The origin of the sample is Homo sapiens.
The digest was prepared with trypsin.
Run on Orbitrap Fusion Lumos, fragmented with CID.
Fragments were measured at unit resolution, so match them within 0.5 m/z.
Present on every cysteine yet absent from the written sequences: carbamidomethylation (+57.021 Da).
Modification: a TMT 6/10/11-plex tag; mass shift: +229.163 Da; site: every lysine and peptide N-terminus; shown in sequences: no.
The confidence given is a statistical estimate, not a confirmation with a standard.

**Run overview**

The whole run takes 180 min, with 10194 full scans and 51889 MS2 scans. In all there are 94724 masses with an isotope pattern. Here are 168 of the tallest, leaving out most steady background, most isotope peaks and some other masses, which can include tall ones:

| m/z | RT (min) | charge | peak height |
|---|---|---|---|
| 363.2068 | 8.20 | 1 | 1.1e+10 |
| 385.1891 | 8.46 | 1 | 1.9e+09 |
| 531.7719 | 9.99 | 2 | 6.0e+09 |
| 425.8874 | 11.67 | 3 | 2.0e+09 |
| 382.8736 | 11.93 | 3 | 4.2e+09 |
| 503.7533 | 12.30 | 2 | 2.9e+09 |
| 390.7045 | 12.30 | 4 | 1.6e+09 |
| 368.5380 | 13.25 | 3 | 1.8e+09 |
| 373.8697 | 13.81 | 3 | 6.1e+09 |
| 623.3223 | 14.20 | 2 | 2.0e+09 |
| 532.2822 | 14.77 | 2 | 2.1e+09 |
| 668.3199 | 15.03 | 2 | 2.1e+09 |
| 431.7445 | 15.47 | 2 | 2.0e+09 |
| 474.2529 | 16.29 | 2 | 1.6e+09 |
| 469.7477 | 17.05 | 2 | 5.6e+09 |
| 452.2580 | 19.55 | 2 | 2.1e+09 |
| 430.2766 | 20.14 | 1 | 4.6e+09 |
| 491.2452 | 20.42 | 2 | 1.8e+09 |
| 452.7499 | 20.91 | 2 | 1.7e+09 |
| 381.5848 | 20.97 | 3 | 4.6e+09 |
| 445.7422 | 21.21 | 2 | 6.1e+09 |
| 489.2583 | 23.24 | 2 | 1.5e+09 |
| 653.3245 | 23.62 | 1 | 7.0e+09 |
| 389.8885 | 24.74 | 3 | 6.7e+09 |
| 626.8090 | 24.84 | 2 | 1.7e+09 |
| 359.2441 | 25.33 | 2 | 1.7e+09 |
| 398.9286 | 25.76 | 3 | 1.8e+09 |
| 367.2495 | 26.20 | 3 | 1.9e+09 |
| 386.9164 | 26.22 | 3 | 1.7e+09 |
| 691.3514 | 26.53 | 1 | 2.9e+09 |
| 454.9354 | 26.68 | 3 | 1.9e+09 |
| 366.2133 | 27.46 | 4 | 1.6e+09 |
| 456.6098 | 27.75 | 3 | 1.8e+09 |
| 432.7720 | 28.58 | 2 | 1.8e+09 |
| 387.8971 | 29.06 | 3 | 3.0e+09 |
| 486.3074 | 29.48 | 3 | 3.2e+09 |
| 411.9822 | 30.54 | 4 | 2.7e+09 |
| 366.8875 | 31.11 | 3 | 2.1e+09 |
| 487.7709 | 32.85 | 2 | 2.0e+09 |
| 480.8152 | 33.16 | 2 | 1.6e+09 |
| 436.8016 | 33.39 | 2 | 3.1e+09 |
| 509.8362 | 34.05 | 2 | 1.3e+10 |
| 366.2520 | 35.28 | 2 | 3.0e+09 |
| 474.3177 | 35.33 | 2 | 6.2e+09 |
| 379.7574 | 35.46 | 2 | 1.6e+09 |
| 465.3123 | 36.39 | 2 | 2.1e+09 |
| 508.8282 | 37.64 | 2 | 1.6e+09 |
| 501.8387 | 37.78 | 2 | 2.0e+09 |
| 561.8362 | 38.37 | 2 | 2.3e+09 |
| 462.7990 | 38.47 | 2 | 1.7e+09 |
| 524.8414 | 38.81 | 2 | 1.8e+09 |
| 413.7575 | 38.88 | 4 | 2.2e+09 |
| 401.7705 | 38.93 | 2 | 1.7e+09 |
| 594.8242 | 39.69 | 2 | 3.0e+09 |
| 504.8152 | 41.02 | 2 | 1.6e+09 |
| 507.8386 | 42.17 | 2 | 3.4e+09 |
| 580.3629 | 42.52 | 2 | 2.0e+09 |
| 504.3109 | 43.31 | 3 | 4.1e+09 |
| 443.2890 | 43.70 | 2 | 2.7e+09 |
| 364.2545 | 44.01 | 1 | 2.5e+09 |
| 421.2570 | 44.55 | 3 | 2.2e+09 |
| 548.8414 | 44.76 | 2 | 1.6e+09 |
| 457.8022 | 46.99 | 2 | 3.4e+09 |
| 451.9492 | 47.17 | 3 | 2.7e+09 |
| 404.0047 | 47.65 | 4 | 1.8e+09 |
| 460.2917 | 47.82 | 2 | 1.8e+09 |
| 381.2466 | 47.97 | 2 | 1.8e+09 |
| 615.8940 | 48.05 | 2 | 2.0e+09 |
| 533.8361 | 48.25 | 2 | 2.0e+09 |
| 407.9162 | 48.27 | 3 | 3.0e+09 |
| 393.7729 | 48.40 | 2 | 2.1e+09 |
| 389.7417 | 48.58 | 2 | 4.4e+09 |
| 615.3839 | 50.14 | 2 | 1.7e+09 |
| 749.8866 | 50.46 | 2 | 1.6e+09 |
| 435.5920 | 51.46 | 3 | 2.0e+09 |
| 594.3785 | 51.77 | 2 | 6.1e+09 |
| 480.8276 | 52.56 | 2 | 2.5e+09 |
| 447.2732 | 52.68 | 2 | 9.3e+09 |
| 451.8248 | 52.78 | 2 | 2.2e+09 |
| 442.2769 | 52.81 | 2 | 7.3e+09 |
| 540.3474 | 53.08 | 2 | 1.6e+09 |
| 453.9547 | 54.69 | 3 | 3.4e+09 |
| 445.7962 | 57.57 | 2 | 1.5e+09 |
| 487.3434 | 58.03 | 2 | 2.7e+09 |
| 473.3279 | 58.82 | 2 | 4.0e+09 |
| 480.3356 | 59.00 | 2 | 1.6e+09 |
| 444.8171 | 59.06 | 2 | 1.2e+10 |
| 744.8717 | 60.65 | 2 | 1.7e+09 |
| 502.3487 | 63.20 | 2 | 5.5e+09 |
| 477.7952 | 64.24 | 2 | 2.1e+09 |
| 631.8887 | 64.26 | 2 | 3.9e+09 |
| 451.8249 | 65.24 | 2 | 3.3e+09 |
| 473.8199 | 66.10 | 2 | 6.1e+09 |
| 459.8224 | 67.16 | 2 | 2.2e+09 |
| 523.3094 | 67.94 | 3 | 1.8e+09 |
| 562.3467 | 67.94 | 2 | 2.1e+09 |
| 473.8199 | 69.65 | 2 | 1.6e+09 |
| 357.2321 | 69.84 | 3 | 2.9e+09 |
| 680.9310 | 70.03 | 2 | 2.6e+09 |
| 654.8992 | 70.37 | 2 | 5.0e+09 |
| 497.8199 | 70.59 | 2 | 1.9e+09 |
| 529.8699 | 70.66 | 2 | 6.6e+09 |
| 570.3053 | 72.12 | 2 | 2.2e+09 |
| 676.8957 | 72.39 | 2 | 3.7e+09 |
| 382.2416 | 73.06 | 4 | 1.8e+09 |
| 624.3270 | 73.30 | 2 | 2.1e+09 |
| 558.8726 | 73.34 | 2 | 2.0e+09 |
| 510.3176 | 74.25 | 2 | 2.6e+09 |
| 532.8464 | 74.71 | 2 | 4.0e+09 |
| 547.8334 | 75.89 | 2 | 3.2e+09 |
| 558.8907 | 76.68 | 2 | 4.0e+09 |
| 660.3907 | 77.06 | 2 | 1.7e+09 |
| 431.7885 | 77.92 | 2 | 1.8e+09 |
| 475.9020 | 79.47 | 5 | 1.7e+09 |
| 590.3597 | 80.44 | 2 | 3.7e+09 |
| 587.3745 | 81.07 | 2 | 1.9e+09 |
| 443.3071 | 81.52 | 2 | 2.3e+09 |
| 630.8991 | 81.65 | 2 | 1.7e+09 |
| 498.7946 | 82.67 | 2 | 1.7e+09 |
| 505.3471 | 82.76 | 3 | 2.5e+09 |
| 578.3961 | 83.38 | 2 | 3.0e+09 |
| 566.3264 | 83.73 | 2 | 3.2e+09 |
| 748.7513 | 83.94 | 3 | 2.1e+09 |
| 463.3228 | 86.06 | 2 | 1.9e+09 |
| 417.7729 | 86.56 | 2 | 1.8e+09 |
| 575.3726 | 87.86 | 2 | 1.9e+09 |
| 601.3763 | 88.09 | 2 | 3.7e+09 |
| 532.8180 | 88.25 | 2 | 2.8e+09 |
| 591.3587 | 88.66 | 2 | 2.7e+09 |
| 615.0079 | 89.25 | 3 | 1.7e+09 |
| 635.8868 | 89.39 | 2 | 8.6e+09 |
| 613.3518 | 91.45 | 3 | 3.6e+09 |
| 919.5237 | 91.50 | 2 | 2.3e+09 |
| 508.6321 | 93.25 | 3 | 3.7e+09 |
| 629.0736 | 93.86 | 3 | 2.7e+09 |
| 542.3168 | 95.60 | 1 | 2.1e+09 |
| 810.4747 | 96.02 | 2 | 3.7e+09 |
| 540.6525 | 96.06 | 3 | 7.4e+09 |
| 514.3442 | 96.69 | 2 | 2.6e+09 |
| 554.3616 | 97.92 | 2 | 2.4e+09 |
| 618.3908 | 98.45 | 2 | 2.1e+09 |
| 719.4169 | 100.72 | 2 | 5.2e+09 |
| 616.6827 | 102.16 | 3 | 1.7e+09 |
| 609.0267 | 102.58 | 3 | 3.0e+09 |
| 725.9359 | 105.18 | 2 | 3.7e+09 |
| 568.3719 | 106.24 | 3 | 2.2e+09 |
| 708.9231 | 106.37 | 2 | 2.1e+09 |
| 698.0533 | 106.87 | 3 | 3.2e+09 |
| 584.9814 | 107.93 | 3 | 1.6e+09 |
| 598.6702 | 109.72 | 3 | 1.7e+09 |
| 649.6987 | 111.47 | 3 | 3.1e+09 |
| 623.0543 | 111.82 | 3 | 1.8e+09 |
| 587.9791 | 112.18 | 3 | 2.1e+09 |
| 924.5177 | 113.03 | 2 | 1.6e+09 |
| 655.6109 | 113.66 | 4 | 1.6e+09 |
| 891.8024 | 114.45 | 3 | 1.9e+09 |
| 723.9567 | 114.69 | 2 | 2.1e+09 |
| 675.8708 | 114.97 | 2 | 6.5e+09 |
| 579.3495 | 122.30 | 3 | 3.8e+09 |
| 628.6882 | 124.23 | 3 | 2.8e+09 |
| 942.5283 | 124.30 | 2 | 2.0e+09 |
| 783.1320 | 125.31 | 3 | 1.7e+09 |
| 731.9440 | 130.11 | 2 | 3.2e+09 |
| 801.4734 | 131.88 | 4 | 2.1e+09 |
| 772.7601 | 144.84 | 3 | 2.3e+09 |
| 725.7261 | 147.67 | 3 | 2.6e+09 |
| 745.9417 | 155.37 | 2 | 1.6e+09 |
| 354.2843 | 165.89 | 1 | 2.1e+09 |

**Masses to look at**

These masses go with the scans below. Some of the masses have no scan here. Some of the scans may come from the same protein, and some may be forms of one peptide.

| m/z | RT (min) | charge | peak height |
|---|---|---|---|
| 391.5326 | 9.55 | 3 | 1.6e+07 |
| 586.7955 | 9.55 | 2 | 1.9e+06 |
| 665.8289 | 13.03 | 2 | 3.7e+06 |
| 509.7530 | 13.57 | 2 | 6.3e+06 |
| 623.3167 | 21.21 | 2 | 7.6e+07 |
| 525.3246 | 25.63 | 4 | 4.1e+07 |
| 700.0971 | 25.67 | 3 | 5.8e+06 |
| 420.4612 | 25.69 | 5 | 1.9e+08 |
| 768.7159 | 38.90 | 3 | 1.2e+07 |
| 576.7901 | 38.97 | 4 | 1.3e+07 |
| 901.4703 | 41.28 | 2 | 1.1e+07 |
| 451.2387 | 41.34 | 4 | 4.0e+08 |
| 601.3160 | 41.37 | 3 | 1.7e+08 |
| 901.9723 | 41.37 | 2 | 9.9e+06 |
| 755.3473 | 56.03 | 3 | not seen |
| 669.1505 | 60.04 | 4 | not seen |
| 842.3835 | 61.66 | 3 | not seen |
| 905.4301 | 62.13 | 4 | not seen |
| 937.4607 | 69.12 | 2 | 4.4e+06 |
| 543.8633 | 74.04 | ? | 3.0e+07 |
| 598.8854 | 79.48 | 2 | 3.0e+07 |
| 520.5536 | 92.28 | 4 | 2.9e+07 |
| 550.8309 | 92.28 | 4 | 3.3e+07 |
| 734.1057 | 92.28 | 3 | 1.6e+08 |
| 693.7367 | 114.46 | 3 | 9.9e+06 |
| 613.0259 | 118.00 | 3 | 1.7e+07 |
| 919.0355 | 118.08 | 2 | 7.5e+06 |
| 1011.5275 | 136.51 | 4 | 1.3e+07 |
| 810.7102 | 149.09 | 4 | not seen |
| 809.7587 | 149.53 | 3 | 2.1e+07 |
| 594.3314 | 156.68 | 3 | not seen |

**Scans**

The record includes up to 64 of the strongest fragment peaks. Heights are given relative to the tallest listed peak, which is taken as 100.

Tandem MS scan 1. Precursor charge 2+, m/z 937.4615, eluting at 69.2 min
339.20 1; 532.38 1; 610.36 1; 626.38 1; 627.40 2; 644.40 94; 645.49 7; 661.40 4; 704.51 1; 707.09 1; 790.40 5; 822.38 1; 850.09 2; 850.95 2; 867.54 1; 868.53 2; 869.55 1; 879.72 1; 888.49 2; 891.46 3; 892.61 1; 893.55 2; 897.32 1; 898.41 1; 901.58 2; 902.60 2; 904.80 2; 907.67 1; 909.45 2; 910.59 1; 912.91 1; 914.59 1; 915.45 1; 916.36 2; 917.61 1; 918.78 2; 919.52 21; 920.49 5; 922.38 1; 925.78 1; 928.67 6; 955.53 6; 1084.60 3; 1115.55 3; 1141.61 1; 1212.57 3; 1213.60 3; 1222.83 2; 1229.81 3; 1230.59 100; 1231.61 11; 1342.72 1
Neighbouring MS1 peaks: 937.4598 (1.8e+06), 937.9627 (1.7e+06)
Fragment assignments:
644.40 → y5
955.53 → y8 +PVD
1084.60 → y9 +E
661.40 → b4
790.40 → b5 +E
919.52 → b6 +E
1115.55 → b8 +PV
1230.59 → b9 +D
627.40 → y5-NH3
1212.57 → b9-H2O
891.46 → a6
928.67 → parent-H2O²⁺
645.49 → y5 13C
920.49 → b6 13C
1231.61 → b9 13C
Candidate sequences: {"SSQEEEPVDPQLMR": 0.90}

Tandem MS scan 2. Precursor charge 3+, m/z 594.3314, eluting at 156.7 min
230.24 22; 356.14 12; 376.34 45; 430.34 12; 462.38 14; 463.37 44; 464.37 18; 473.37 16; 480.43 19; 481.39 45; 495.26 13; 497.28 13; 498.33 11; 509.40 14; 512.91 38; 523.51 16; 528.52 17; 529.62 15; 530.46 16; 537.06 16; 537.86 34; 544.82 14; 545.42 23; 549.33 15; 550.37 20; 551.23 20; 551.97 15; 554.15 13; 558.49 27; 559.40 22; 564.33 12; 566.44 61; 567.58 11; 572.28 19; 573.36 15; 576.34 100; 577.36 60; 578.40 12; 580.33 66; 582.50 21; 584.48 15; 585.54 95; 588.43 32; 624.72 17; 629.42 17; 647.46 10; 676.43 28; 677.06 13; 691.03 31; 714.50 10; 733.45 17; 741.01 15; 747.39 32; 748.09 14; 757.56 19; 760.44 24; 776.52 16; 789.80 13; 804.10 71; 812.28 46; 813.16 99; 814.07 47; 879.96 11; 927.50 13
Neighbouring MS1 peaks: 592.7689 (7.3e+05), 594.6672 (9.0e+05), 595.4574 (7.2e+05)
Fragment assignments:
545.42 → y5
757.56 → y7 +LV
676.43 → y13²⁺
741.01 → y14²⁺ +E
430.34 → b2 +AE
558.49 → b4 +GA
629.42 → b5 +A
760.44 → b6 +M
512.91 → b8²⁺ +LE[Cation:Na]
647.46 → b11²⁺ +LVG
691.03 → b12²⁺ +S
747.39 → b13²⁺ +I
804.10 → b14²⁺ +L
588.43 → parent-H2O³⁺
Candidate sequences: {"AEGAAMLELVGSILR plus a sodium ion in place of a proton (+21.982 Da), site not determined": 0.40, "LSTSDINSRDSK": 0.20}
More than one peptide fits the precursor and some of the fragments.

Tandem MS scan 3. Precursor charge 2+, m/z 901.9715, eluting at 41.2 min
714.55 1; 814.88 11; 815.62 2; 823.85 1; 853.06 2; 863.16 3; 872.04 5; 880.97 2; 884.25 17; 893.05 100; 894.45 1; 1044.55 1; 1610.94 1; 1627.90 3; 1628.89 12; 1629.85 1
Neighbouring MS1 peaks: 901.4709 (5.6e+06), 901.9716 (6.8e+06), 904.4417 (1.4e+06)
Fragment assignments:
1627.90 → b12
814.88 → b12²⁺
Candidate sequences: {"RAQEEAERLEADR at M+1": 0.50}

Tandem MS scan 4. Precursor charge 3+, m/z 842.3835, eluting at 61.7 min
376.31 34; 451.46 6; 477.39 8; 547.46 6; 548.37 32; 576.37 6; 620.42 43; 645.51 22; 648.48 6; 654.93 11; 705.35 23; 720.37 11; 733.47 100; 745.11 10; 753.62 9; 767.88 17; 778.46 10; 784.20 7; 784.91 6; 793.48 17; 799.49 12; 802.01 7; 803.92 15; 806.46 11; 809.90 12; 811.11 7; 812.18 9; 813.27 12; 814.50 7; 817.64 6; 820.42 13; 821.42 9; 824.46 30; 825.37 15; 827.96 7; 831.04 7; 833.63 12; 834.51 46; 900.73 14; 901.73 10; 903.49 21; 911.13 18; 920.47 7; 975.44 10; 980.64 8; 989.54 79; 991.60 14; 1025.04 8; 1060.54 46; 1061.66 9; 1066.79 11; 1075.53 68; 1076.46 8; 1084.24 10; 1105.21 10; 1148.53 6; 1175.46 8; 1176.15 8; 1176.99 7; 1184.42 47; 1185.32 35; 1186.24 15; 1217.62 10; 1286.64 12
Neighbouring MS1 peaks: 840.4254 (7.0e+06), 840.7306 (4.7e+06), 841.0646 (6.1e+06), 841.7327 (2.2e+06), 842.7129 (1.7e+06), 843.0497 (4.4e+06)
Fragment assignments:
376.31 → y1 +K
548.37 → y3 +GD
720.37 → y5 +GD
920.47 → y7 +AE
991.60 → y8 +A
620.42 → y10²⁺ +PE[Cation:Na]
733.47 → y12²⁺ +PE
911.13 → y15²⁺ +EPE
975.44 → y16²⁺ +E
1025.04 → y17²⁺ +V
1105.21 → y18²⁺ +C
477.39 → b2 +SC
576.37 → b3 +V
705.35 → b4 +E
834.51 → b5 +E
1060.54 → b7 +PE
1286.64 → b9 +PE
767.88 → b11²⁺ +PE[Cation:Na]
989.54 → b16²⁺
1075.53 → b18²⁺ +GD
980.64 → b16-H2O²⁺
806.46 → a5
1061.66 → b7 13C
Candidate sequences: {"SCVEEPEPEPEAAEGDGDK with a sodium ion in place of a proton (+21.982 Da); the site is not settled": 0.90}

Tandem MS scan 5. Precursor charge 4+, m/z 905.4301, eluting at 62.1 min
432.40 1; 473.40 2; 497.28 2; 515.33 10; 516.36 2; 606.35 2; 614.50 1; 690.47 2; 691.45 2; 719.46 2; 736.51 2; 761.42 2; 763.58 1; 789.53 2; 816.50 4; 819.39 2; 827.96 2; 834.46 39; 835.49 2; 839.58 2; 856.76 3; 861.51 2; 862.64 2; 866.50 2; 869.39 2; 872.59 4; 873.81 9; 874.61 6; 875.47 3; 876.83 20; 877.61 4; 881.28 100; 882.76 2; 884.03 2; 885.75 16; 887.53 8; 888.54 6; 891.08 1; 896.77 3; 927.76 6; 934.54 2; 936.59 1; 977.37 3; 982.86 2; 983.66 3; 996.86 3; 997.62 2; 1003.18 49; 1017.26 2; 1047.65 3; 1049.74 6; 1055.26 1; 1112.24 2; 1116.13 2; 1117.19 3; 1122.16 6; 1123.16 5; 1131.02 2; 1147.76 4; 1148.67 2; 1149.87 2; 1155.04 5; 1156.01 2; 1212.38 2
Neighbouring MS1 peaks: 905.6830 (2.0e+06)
Fragment assignments:
473.40 → y2 +PK
690.47 → y4 +GC
1047.65 → y14²⁺
1112.24 → y15²⁺ +E
1003.18 → y20³⁺
827.96 → b10²⁺
515.33 → b3-H3PO4
887.53 → b12-H3PO4²⁺
881.28 → parent-H3PO4⁴⁺
516.36 → b3-H3PO4 13C
Candidate sequences: {"ESS[Phospho]PEKEAEEGCPEKESEEGCPK": 0.75, "ES[Phospho]SPEKEAEEGCPEKESEEGCPK": 0.20}
Localization is not certain.

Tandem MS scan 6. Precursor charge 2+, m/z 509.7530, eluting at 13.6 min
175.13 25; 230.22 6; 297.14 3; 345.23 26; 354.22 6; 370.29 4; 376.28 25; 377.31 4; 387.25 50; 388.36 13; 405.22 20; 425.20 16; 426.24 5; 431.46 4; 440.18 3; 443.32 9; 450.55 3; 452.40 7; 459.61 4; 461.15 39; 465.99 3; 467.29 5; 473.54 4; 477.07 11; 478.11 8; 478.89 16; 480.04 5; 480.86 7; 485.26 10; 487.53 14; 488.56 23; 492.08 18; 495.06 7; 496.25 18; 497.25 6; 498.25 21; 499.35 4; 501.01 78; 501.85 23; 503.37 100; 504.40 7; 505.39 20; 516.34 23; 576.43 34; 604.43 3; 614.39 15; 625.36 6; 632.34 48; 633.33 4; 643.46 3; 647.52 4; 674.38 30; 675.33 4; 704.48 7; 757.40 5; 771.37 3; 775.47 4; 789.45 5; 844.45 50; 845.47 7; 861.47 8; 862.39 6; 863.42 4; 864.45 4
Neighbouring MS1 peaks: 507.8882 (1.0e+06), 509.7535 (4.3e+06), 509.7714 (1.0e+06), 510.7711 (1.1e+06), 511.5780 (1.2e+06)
Fragment assignments:
175.13 → y1 +R
387.25 → y3 +PD
516.34 → y4 +E
503.37 → b3 +ASD
632.34 → b4 +E
844.45 → b6 +PD
498.25 → y4-H2O
485.26 → b3-H2O
614.39 → b4-H2O
501.01 → parent-H2O²⁺
504.40 → b3 13C
633.33 → b4 13C
845.47 → b6 13C
Candidate sequences: {"ASDEPDR": 0.90}

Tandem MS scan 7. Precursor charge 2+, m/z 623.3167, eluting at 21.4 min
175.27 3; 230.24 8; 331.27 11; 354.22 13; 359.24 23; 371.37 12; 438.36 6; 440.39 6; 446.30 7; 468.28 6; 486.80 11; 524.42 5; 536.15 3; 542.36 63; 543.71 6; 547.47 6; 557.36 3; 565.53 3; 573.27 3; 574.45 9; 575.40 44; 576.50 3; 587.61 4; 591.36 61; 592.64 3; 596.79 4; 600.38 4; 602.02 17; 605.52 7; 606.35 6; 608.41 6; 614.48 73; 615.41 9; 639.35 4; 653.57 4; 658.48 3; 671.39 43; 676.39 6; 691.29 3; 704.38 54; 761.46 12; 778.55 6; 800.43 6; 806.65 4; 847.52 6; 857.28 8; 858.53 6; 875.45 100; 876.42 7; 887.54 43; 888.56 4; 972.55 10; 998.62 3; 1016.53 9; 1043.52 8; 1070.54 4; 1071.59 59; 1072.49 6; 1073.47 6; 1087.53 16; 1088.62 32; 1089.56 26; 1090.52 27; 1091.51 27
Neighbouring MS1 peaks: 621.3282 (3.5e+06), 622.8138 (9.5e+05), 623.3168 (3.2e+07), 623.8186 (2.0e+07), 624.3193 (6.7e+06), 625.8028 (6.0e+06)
Fragment assignments:
175.27 → y1 +R
371.37 → y3 +PV
542.36 → y5 +GN
671.39 → y6 +E
800.43 → y7 +E
887.54 → y8 +S
359.24 → b1 +E
446.30 → b2 +S
575.40 → b3 +E
704.38 → b4 +E
761.46 → b5 +G
875.45 → b6 +N
972.55 → b7 +P
1071.59 → b8 +V
354.22 → y3-NH3
468.28 → y4-NH3
557.36 → b3-H2O
331.27 → a1
547.47 → a3
676.39 → a4
847.52 → a6
614.48 → parent-H2O²⁺
576.50 → b3 13C
876.42 → b6 13C
888.56 → y8 13C
1072.49 → b8 13C
Candidate sequences: {"ESEEGNPVR": 0.99}

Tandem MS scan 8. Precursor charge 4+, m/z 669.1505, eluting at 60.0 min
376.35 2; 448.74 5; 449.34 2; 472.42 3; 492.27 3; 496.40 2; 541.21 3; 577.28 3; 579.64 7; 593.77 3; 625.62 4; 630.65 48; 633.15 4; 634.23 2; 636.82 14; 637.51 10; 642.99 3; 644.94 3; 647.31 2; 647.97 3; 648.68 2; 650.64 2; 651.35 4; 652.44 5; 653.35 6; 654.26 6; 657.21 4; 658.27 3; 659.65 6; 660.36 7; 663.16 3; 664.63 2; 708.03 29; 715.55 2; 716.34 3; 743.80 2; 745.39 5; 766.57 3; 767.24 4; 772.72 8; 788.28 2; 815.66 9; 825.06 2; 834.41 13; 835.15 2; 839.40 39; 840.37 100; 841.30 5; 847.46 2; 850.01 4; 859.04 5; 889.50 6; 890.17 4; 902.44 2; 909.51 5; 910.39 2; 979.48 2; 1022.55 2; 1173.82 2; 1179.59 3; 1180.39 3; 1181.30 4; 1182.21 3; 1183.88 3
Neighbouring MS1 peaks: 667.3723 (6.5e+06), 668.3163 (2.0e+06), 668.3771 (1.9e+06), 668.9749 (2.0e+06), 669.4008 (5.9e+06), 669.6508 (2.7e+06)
Fragment assignments:
376.35 → y1 +K
630.65 → y6²⁺
772.72 → y11³⁺
708.03 → b6²⁺
889.50 → b9²⁺ +AYE
Candidate sequences: {"EKPKEDAYEYKK": 0.99}

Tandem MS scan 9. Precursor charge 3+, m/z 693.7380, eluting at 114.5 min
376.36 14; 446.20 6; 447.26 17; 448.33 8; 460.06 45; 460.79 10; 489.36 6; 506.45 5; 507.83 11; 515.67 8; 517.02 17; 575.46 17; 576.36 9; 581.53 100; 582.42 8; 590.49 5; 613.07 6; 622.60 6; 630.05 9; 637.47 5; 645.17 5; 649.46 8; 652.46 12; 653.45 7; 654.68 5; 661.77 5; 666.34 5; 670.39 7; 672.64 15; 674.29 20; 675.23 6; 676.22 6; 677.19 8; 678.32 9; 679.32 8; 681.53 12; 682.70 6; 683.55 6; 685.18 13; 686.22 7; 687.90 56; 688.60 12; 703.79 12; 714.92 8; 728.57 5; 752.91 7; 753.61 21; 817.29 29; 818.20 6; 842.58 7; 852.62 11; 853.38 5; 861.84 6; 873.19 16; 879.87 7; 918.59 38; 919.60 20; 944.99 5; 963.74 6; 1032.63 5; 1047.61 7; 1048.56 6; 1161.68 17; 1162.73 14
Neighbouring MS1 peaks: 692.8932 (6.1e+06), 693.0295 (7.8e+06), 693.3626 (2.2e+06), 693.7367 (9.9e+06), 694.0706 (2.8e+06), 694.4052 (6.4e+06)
Fragment assignments:
376.36 → y1 +K
447.26 → y2 +A
575.46 → y3 +Q
918.59 → y6 +PFV
1047.61 → y7 +E
637.47 → y9²⁺ +LL
652.46 → b4
1032.63 → b8
517.02 → b8²⁺
1161.68 → b9 +E
581.53 → b9²⁺
630.05 → b10²⁺ +P
703.79 → b11²⁺ +F
752.91 → b12²⁺ +V
817.29 → b13²⁺ +Q
852.62 → b14²⁺ +A
507.83 → b8-H2O²⁺
460.06 → y6²⁺ or b7²⁺
687.90 → parent-H2O³⁺
1162.73 → b9 13C
Candidate sequences: {"DGIHGPLLEPFVQAK": 0.99}

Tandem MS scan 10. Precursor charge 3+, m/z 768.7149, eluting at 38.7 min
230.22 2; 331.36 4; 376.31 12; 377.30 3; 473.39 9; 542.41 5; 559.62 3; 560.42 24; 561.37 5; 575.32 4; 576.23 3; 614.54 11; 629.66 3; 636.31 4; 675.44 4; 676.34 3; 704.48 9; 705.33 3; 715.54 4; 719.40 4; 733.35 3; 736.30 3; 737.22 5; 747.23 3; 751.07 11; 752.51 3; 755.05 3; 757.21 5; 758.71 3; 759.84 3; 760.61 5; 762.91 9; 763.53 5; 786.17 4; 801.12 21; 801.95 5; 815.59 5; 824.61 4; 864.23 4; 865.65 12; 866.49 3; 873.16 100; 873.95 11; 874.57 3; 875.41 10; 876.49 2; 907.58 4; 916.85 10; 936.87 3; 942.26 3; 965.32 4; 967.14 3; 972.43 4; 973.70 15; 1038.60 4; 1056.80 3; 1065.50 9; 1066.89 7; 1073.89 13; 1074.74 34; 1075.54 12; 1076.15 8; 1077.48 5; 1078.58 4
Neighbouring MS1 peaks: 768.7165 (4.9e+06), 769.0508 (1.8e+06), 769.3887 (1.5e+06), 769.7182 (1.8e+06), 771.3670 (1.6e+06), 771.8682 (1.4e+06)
Relative to scan 7, the neutral mass is about 1058.50 Da heavier. The peaks in common include scan 7's b3, b4, b6 and b7.
Fragment assignments:
376.31 → y1 +K
473.39 → y2 +P
560.42 → y3 +S
675.44 → y4 +D
1077.48 → y8
715.54 → y11²⁺ +PVR
801.12 → y13²⁺ +GN
865.65 → y14²⁺ +E
973.70 → y16²⁺ +SE
575.32 → b3 +ESE
704.48 → b4 +E
875.41 → b6 +GN
972.43 → b7 +P
614.54 → b9²⁺ +VR
751.07 → b12²⁺ +GSE
815.59 → b13²⁺ +E
873.16 → b14²⁺ +D
916.85 → b15²⁺ +S
542.41 → y3-H2O
762.91 → parent-H2O³⁺
377.30 → y1 13C
561.37 → y3 13C
705.33 → b4 13C
876.49 → b6 13C
1078.58 → y8 13C
Candidate sequences: {"ESEEGNPVRGSEEDSPK": 0.99}

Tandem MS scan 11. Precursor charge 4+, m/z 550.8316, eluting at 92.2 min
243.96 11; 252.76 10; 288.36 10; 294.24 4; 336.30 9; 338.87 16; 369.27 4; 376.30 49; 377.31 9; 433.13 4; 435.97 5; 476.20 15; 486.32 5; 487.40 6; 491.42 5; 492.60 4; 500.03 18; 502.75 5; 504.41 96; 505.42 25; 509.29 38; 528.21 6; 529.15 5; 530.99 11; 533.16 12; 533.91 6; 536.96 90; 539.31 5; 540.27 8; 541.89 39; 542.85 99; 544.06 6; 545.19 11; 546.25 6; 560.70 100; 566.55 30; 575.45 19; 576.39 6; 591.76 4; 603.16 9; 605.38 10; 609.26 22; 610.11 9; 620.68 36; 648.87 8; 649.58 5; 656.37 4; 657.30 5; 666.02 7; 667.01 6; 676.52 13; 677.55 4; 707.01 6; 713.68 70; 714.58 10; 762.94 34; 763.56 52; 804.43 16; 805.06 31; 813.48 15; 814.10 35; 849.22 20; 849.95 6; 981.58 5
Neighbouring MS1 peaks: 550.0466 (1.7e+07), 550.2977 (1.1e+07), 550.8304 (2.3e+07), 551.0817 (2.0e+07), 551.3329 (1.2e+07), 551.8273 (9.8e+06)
Fragment assignments:
376.30 → y1 +K
504.41 → y2 +Q
252.76 → y2²⁺
575.45 → y3 +A
288.36 → y3²⁺
676.52 → y4 +T
338.87 → y4²⁺
545.19 → y8²⁺
666.02 → y10²⁺ +QL
294.24 → b1²⁺ +K
435.97 → b3²⁺ +PW
500.03 → b4²⁺ +Q
620.68 → b6²⁺ +LQ
648.87 → b7²⁺ +G
713.68 → b8²⁺ +E
762.94 → b9²⁺ +V
813.48 → b10²⁺ +T
849.22 → b11²⁺ +A
486.32 → y2-H2O
487.40 → y2-NH3
981.58 → b4-NH3
377.31 → y1 13C
505.42 → y2 13C
576.39 → y3 13C
677.55 → y4 13C
Candidate sequences: {"KPWQLQGEVTAQK": 0.99}

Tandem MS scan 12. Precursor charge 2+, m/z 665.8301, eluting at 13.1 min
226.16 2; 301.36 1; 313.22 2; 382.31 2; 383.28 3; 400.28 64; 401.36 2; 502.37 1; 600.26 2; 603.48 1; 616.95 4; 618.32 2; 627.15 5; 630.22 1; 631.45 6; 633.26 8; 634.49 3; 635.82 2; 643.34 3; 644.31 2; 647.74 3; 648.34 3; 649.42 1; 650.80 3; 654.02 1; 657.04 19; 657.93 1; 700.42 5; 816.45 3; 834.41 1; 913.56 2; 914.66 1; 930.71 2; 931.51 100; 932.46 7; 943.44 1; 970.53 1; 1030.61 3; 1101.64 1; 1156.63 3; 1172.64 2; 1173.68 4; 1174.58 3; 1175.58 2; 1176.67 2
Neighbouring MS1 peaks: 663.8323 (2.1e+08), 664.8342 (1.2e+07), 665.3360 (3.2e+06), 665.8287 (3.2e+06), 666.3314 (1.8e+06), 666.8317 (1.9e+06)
Fragment assignments:
400.28 → y3 +PQR
643.34 → y5 +QD
700.42 → y6 +G
1030.61 → y9 +SNE
502.37 → b3 +ASN
631.45 → b4 +E
816.45 → b6 +GQ
931.51 → b7 +D
1156.63 → b9 +PQ
382.31 → y3-H2O
383.28 → y3-NH3
313.22 → y5-H2O²⁺
913.56 → b7-H2O
657.04 → parent-H2O²⁺
401.36 → y3 13C
644.31 → y5 13C
914.66 → b7-H2O 13C
932.46 → b7 13C
Candidate sequences: {"ASNEGQDPQR": 0.99}

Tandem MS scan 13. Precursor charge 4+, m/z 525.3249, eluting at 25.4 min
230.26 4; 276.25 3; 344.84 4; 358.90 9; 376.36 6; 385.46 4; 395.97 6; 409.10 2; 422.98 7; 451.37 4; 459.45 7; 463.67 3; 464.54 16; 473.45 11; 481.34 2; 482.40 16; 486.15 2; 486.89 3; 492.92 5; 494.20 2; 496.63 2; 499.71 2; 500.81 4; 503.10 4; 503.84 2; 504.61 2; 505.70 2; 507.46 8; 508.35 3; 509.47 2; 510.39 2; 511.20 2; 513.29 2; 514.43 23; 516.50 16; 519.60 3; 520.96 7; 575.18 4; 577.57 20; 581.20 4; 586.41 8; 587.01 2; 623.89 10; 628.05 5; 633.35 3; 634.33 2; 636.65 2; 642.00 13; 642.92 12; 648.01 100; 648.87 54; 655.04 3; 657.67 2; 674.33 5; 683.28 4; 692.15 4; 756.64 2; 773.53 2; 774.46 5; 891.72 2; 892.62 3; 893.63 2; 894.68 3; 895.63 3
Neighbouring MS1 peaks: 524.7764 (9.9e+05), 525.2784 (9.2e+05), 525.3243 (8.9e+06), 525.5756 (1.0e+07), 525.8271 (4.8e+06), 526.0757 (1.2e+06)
Fragment assignments:
376.36 → y1 +K
628.05 → y7²⁺
358.90 → b2²⁺ +KE
473.45 → b4²⁺ +QT
586.41 → b6²⁺ +PE
464.54 → y4²⁺ or b4-H2O²⁺
577.57 → y6²⁺ or b6-H2O²⁺
Candidate sequences: {"KEQTPEHGKK": 0.99}

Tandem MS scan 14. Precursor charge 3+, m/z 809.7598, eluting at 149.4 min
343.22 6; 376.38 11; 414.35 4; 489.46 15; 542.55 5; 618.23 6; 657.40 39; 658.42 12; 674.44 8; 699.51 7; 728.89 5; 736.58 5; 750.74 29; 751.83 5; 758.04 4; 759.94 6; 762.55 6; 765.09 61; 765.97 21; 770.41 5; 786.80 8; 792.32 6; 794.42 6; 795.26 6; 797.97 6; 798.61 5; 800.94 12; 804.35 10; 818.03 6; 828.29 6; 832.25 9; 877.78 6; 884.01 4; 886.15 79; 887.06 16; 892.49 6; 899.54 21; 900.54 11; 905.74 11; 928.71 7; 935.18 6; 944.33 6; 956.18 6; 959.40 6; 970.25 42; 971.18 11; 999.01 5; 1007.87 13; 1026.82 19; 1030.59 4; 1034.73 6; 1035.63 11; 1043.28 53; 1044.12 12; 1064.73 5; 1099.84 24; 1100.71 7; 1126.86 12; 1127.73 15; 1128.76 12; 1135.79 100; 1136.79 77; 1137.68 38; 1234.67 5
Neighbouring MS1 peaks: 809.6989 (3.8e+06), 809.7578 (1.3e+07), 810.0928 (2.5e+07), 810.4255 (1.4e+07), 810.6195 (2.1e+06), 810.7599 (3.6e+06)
Fragment assignments: no ion series assigned
Candidate sequences: no confident match

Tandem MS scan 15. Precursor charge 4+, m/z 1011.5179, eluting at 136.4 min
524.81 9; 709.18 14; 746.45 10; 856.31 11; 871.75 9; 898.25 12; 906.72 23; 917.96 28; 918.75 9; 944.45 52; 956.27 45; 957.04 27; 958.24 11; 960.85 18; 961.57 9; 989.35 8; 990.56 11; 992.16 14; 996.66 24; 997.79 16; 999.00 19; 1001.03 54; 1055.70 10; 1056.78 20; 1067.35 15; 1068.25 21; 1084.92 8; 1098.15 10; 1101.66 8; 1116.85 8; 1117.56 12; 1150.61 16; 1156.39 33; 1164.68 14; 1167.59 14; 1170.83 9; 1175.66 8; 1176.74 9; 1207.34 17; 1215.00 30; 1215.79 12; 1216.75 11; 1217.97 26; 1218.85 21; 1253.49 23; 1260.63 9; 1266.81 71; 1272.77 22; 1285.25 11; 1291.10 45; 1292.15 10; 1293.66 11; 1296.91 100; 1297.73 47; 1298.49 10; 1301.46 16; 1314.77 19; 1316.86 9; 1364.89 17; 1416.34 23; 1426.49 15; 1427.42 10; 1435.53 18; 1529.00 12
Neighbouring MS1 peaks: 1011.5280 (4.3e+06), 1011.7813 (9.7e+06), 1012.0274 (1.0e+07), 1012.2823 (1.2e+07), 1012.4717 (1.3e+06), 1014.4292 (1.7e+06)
Fragment assignments:
746.45 → y6
1117.56 → y9 +EEI
1175.66 → b8
1272.77 → b9 +P
1364.89 → b22²⁺
Candidate sequences: {"QYLLTQAQPGPWEYHSAVLTSQTPEEICANIIR": 0.90}

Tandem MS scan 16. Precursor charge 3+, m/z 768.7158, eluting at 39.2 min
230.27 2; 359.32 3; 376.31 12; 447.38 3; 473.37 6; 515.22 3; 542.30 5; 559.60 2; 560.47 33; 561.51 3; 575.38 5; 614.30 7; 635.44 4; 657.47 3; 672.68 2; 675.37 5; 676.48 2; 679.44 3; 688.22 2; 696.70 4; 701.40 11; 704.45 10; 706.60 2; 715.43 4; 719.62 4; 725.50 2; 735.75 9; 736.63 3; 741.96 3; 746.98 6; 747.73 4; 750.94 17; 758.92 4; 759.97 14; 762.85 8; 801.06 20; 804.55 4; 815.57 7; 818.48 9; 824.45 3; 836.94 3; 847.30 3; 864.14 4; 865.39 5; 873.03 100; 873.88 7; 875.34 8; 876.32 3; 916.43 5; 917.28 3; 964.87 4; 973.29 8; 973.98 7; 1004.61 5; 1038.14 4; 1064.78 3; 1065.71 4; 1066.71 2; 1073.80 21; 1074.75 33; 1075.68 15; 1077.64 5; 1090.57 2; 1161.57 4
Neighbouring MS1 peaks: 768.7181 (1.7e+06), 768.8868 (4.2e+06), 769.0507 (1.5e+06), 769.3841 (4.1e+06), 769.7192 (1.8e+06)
Same precursor as scan 10. Recurring here: scan 10's y1, y2, y3, y4, y8, y11²⁺, y13²⁺ and y16²⁺.
Fragment assignments:
376.31 → y1 +K
473.37 → y2 +P
560.47 → y3 +S
675.37 → y4 +D
804.55 → y5 +E
1077.64 → y8 +GSE
715.43 → y11²⁺ +PVR
801.06 → y13²⁺ +GN
973.29 → y16²⁺ +SEE
575.38 → b3 +ESE
704.45 → b4 +E
875.34 → b6 +GN
750.94 → b12²⁺
815.57 → b13²⁺ +E
873.03 → b14²⁺ +D
657.47 → y4-H2O
762.85 → parent-H2O³⁺
561.51 → y3 13C
676.48 → y4 13C
876.32 → b6 13C
Candidate sequences: {"ESEEGNPVRGSEEDSPK": 0.99}

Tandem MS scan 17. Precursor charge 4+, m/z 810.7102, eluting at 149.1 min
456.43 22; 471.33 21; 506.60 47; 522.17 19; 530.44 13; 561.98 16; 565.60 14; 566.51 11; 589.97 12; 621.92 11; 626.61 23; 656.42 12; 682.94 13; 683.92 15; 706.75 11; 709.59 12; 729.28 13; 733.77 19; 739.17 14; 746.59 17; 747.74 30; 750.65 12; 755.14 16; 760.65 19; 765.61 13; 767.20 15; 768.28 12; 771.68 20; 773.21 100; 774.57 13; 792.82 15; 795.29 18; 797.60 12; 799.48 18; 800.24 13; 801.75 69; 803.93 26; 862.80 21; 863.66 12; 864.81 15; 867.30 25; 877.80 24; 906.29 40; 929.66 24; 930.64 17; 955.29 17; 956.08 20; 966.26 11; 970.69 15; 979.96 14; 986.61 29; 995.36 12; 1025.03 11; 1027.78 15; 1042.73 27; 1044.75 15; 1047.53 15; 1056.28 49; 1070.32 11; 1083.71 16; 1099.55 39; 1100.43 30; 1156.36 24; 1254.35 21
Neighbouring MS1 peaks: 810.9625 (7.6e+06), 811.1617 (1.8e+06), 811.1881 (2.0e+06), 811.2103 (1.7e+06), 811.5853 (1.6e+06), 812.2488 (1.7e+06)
Fragment assignments:
626.61 → y6²⁺
747.74 → y8²⁺ +EL
877.80 → y10²⁺ +FL
906.29 → y11²⁺ +G
1027.78 → y13²⁺ +DQ
1056.28 → y14²⁺ +G
1099.55 → y15²⁺ +S
1156.36 → y16²⁺ +L
471.33 → b2 +QI
929.66 → b6
1042.73 → b7 +L
995.36 → b16²⁺
799.48 → b5-NH3
733.77 → y2 or y15³⁺
1254.35 → b20²⁺ or y18-H2O²⁺
930.64 → b6 13C
Candidate sequences: {"QIPFTILSGDQGFLELENQFKK": 0.99}

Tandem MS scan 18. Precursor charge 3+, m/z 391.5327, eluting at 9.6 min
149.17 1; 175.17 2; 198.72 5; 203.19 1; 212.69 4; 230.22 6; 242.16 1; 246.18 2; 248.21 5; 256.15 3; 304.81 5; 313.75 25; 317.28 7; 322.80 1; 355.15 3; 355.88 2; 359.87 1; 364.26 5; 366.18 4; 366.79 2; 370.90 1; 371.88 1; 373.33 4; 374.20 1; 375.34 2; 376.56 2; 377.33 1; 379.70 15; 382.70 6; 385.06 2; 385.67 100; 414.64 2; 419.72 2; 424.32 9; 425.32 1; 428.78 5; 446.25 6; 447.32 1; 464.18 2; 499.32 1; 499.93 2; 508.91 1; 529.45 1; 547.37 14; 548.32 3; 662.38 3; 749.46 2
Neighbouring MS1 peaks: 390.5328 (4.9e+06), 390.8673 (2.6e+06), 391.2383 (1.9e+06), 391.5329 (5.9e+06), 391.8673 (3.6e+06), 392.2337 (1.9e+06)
Fragment assignments:
317.28 → y3 +AAR
446.25 → y4 +E
547.37 → y5 +T
662.38 → y6 +D
424.32 → b2 +GH
212.69 → b2²⁺
256.15 → b3²⁺ +S
313.75 → b4²⁺ +D
364.26 → b5²⁺ +T
428.78 → b6²⁺ +E
366.18 → y7-H2O²⁺
304.81 → b4-H2O²⁺
419.72 → b6-H2O²⁺
385.67 → parent-H2O³⁺
425.32 → b2 13C
447.32 → y4 13C
548.32 → y5 13C
Candidate sequences: {"GHSDTEAAR": 0.99}

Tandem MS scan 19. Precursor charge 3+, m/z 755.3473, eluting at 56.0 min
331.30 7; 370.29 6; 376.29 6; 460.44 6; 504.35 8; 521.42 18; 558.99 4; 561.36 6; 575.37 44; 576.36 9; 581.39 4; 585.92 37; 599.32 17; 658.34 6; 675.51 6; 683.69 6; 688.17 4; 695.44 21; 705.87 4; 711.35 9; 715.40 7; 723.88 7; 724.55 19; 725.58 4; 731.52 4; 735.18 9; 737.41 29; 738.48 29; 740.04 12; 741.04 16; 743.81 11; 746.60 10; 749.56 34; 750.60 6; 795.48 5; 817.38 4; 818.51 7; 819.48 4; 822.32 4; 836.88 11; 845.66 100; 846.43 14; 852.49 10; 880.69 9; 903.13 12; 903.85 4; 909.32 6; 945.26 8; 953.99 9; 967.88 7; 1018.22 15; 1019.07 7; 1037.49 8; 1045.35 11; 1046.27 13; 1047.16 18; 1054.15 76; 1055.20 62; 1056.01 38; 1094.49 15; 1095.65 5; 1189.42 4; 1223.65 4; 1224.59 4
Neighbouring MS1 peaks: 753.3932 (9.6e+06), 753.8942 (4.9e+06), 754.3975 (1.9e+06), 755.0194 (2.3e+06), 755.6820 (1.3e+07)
Fragment assignments:
376.29 → y1 +K
561.36 → y3 +NA
675.51 → y4 +N
521.42 → y8²⁺
585.92 → y9²⁺ +E
723.88 → y11²⁺ +FE
845.66 → y14²⁺ +GGE
903.13 → y15²⁺ +D
331.30 → b1 +T
460.44 → b2 +E
575.37 → b3 +D
818.51 → b6 +GGE
1094.49 → b8 +FE
1223.65 → b9 +E
795.48 → b13²⁺
852.49 → b14²⁺ +N
909.32 → b15²⁺ +N
658.34 → y4-NH3
749.56 → parent-H2O³⁺
576.36 → b3 13C
819.48 → b6 13C
1095.65 → b8 13C
1224.59 → b9 13C
Candidate sequences: {"TEDGGEFEEGASENNAK with a sodium ion in place of a proton (+21.982 Da) (unlocalised)": 0.90}

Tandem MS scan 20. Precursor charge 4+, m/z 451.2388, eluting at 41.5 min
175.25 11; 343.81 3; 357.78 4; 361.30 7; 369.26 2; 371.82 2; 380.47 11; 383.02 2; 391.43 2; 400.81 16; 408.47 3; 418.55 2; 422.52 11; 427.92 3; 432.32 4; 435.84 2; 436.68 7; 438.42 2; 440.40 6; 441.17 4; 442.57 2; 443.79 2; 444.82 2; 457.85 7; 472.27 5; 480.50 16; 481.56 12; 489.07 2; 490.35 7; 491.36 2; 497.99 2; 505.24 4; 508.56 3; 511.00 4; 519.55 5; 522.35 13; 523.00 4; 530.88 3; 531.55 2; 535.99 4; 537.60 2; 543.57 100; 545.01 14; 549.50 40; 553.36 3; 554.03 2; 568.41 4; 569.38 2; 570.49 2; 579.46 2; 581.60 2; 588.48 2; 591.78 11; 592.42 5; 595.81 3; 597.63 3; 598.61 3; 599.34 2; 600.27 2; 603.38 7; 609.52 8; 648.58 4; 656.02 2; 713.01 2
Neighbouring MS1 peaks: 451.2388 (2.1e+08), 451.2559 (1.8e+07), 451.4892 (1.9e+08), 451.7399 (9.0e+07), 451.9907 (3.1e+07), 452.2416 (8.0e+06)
Fragment assignments:
175.25 → y1 +R
361.30 → y3 +AD
490.35 → y4 +E
603.38 → y5 +L
380.47 → y6²⁺ +R
480.50 → y8²⁺ +AE
545.01 → y9²⁺ +E
609.52 → y10²⁺ +E
422.52 → b5²⁺
522.35 → b7²⁺ +AE
543.57 → b12³⁺
400.81 → b8³⁺ or y10-H2O³⁺
591.78 → b8-H2O²⁺ or b8-NH3²⁺
491.36 → y4 13C
Candidate sequences: {"RAQEEAERLEADR": 0.99}

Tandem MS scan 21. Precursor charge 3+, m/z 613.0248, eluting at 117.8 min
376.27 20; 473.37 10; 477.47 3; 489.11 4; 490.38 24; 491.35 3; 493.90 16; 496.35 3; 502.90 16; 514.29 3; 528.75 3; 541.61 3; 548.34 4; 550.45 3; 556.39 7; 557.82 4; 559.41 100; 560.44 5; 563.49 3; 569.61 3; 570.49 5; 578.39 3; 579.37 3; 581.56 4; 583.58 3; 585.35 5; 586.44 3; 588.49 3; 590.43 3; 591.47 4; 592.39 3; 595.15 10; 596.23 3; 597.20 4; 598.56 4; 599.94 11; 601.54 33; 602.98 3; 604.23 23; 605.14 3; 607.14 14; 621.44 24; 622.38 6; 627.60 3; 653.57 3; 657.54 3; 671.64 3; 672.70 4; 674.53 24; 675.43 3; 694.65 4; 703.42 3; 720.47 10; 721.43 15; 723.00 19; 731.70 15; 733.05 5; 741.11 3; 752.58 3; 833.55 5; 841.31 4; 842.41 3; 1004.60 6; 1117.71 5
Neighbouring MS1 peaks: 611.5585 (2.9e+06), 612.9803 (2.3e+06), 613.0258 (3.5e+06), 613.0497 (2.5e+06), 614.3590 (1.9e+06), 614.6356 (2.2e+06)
Fragment assignments:
376.27 → y1 +K
490.38 → y2 +N
621.44 → y3 +M
720.47 → y4 +V
833.55 → y5 +L
723.00 → y11²⁺
721.43 → b4
1004.60 → b7 +PSV
502.90 → b7²⁺
1117.71 → b8 +L
674.53 → b10²⁺ +VM
731.70 → b11²⁺ +N
473.37 → y2-NH3
493.90 → b7-H2O²⁺
599.94 → b9-H2O²⁺
491.35 → y2 13C
622.38 → y3 13C
Candidate sequences: {"YSQIPSVLVMNK": 0.99}

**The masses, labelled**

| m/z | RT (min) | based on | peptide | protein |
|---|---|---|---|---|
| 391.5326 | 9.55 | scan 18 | GHSDTEAAR | ZNF451 |
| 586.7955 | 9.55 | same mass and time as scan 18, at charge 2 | GHSDTEAAR | ZNF451 |
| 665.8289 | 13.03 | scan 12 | ASNEGQDPQR | PPIP5K1 |
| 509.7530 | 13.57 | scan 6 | ASDEPDR | PPIP5K1 |
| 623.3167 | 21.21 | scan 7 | ESEEGNPVR | HTATSF1 |
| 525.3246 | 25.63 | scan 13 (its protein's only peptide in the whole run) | KEQTPEHGKK | RSL1D1 (rests on one peptide) |
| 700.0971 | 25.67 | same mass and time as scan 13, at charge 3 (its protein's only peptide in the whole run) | KEQTPEHGKK | RSL1D1 (rests on one peptide) |
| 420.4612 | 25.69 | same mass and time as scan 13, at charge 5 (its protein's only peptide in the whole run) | KEQTPEHGKK | RSL1D1 (rests on one peptide) |
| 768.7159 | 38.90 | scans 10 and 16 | ESEEGNPVRGSEEDSPK | HTATSF1 |
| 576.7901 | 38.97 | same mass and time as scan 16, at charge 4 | ESEEGNPVRGSEEDSPK | HTATSF1 |
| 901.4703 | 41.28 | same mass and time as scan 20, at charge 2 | RAQEEAERLEADR | EZR |
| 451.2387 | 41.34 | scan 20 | RAQEEAERLEADR | EZR |
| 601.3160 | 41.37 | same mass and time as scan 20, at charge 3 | RAQEEAERLEADR | EZR |
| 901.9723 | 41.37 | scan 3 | RAQEEAERLEADR at M+1 (uncertain) | EZR, if the peptide is right |
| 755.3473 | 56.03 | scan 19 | TEDGGEFEEGASENNAK plus a sodium ion in place of a proton (+21.982 Da), site not determined | HTATSF1 |
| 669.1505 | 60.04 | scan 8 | EKPKEDAYEYKK | MPHOSPH10 |
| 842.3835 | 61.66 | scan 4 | SCVEEPEPEPEAAEGDGDK with a sodium ion in place of a proton (+21.982 Da) (unlocalised) | HDGF |
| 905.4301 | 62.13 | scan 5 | ESS[Phospho]PEKEAEEGCPEKESEEGCPK (site uncertain) | HTATSF1 |
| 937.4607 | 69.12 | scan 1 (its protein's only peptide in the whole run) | SSQEEEPVDPQLMR | PBX2 (rests on one peptide) |
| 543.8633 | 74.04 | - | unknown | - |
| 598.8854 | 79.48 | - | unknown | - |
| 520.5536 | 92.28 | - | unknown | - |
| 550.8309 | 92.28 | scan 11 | KPWQLQGEVTAQK | MPHOSPH10 |
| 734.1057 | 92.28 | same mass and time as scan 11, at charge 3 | KPWQLQGEVTAQK | MPHOSPH10 |
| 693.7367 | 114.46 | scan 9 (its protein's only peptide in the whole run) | DGIHGPLLEPFVQAK | TYK2 (rests on one peptide) |
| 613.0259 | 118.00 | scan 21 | YSQIPSVLVMNK | ERAL1 |
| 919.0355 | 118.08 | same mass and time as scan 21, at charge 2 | YSQIPSVLVMNK | ERAL1 |
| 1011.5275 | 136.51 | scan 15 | QYLLTQAQPGPWEYHSAVLTSQTPEEICANIIR | ERAL1 |
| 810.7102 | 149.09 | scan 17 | QIPFTILSGDQGFLELENQFKK | ZNF451 |
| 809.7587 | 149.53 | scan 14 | unknown | - |
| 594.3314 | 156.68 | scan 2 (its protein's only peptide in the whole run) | AEGAAMLELVGSILR with a sodium ion in place of a proton (+21.982 Da) (unlocalised) (only a guess) | TUT1, if the peptide is right (rests on one peptide) |

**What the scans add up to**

- Scans 5, 7, 10, 16 and 19: 4 peptides of 17S U2 SnRNP complex component HTATSF1 (HTATSF1, O43719). These scans cover residues 434-473 and 484-500 of its 755 residues.
- Scans 6 and 12: 2 peptides of Inositol hexakisphosphate and diphosphoinositol-pentakisphosphate kinase 1 (PPIP5K1, Q6PFW1). These scans cover residues 501-510 and 953-959 of its 1433 residues.
- Scans 8 and 11: 2 peptides of U3 small nucleolar ribonucleoprotein protein MPP10 (MPHOSPH10, O00566). These scans cover residues 382-394 and 445-456 of its 681 residues.
- Scans 15 and 21: 2 peptides of GTPase Era, mitochondrial (ERAL1, O75616). These scans cover residues 226-237 and 321-353 of its 437 residues.
- Scans 17 and 18: 2 peptides of E3 SUMO-protein ligase ZNF451 (ZNF451, Q9Y4E5). These scans cover residues 123-131 and 972-993 of its 1061 residues.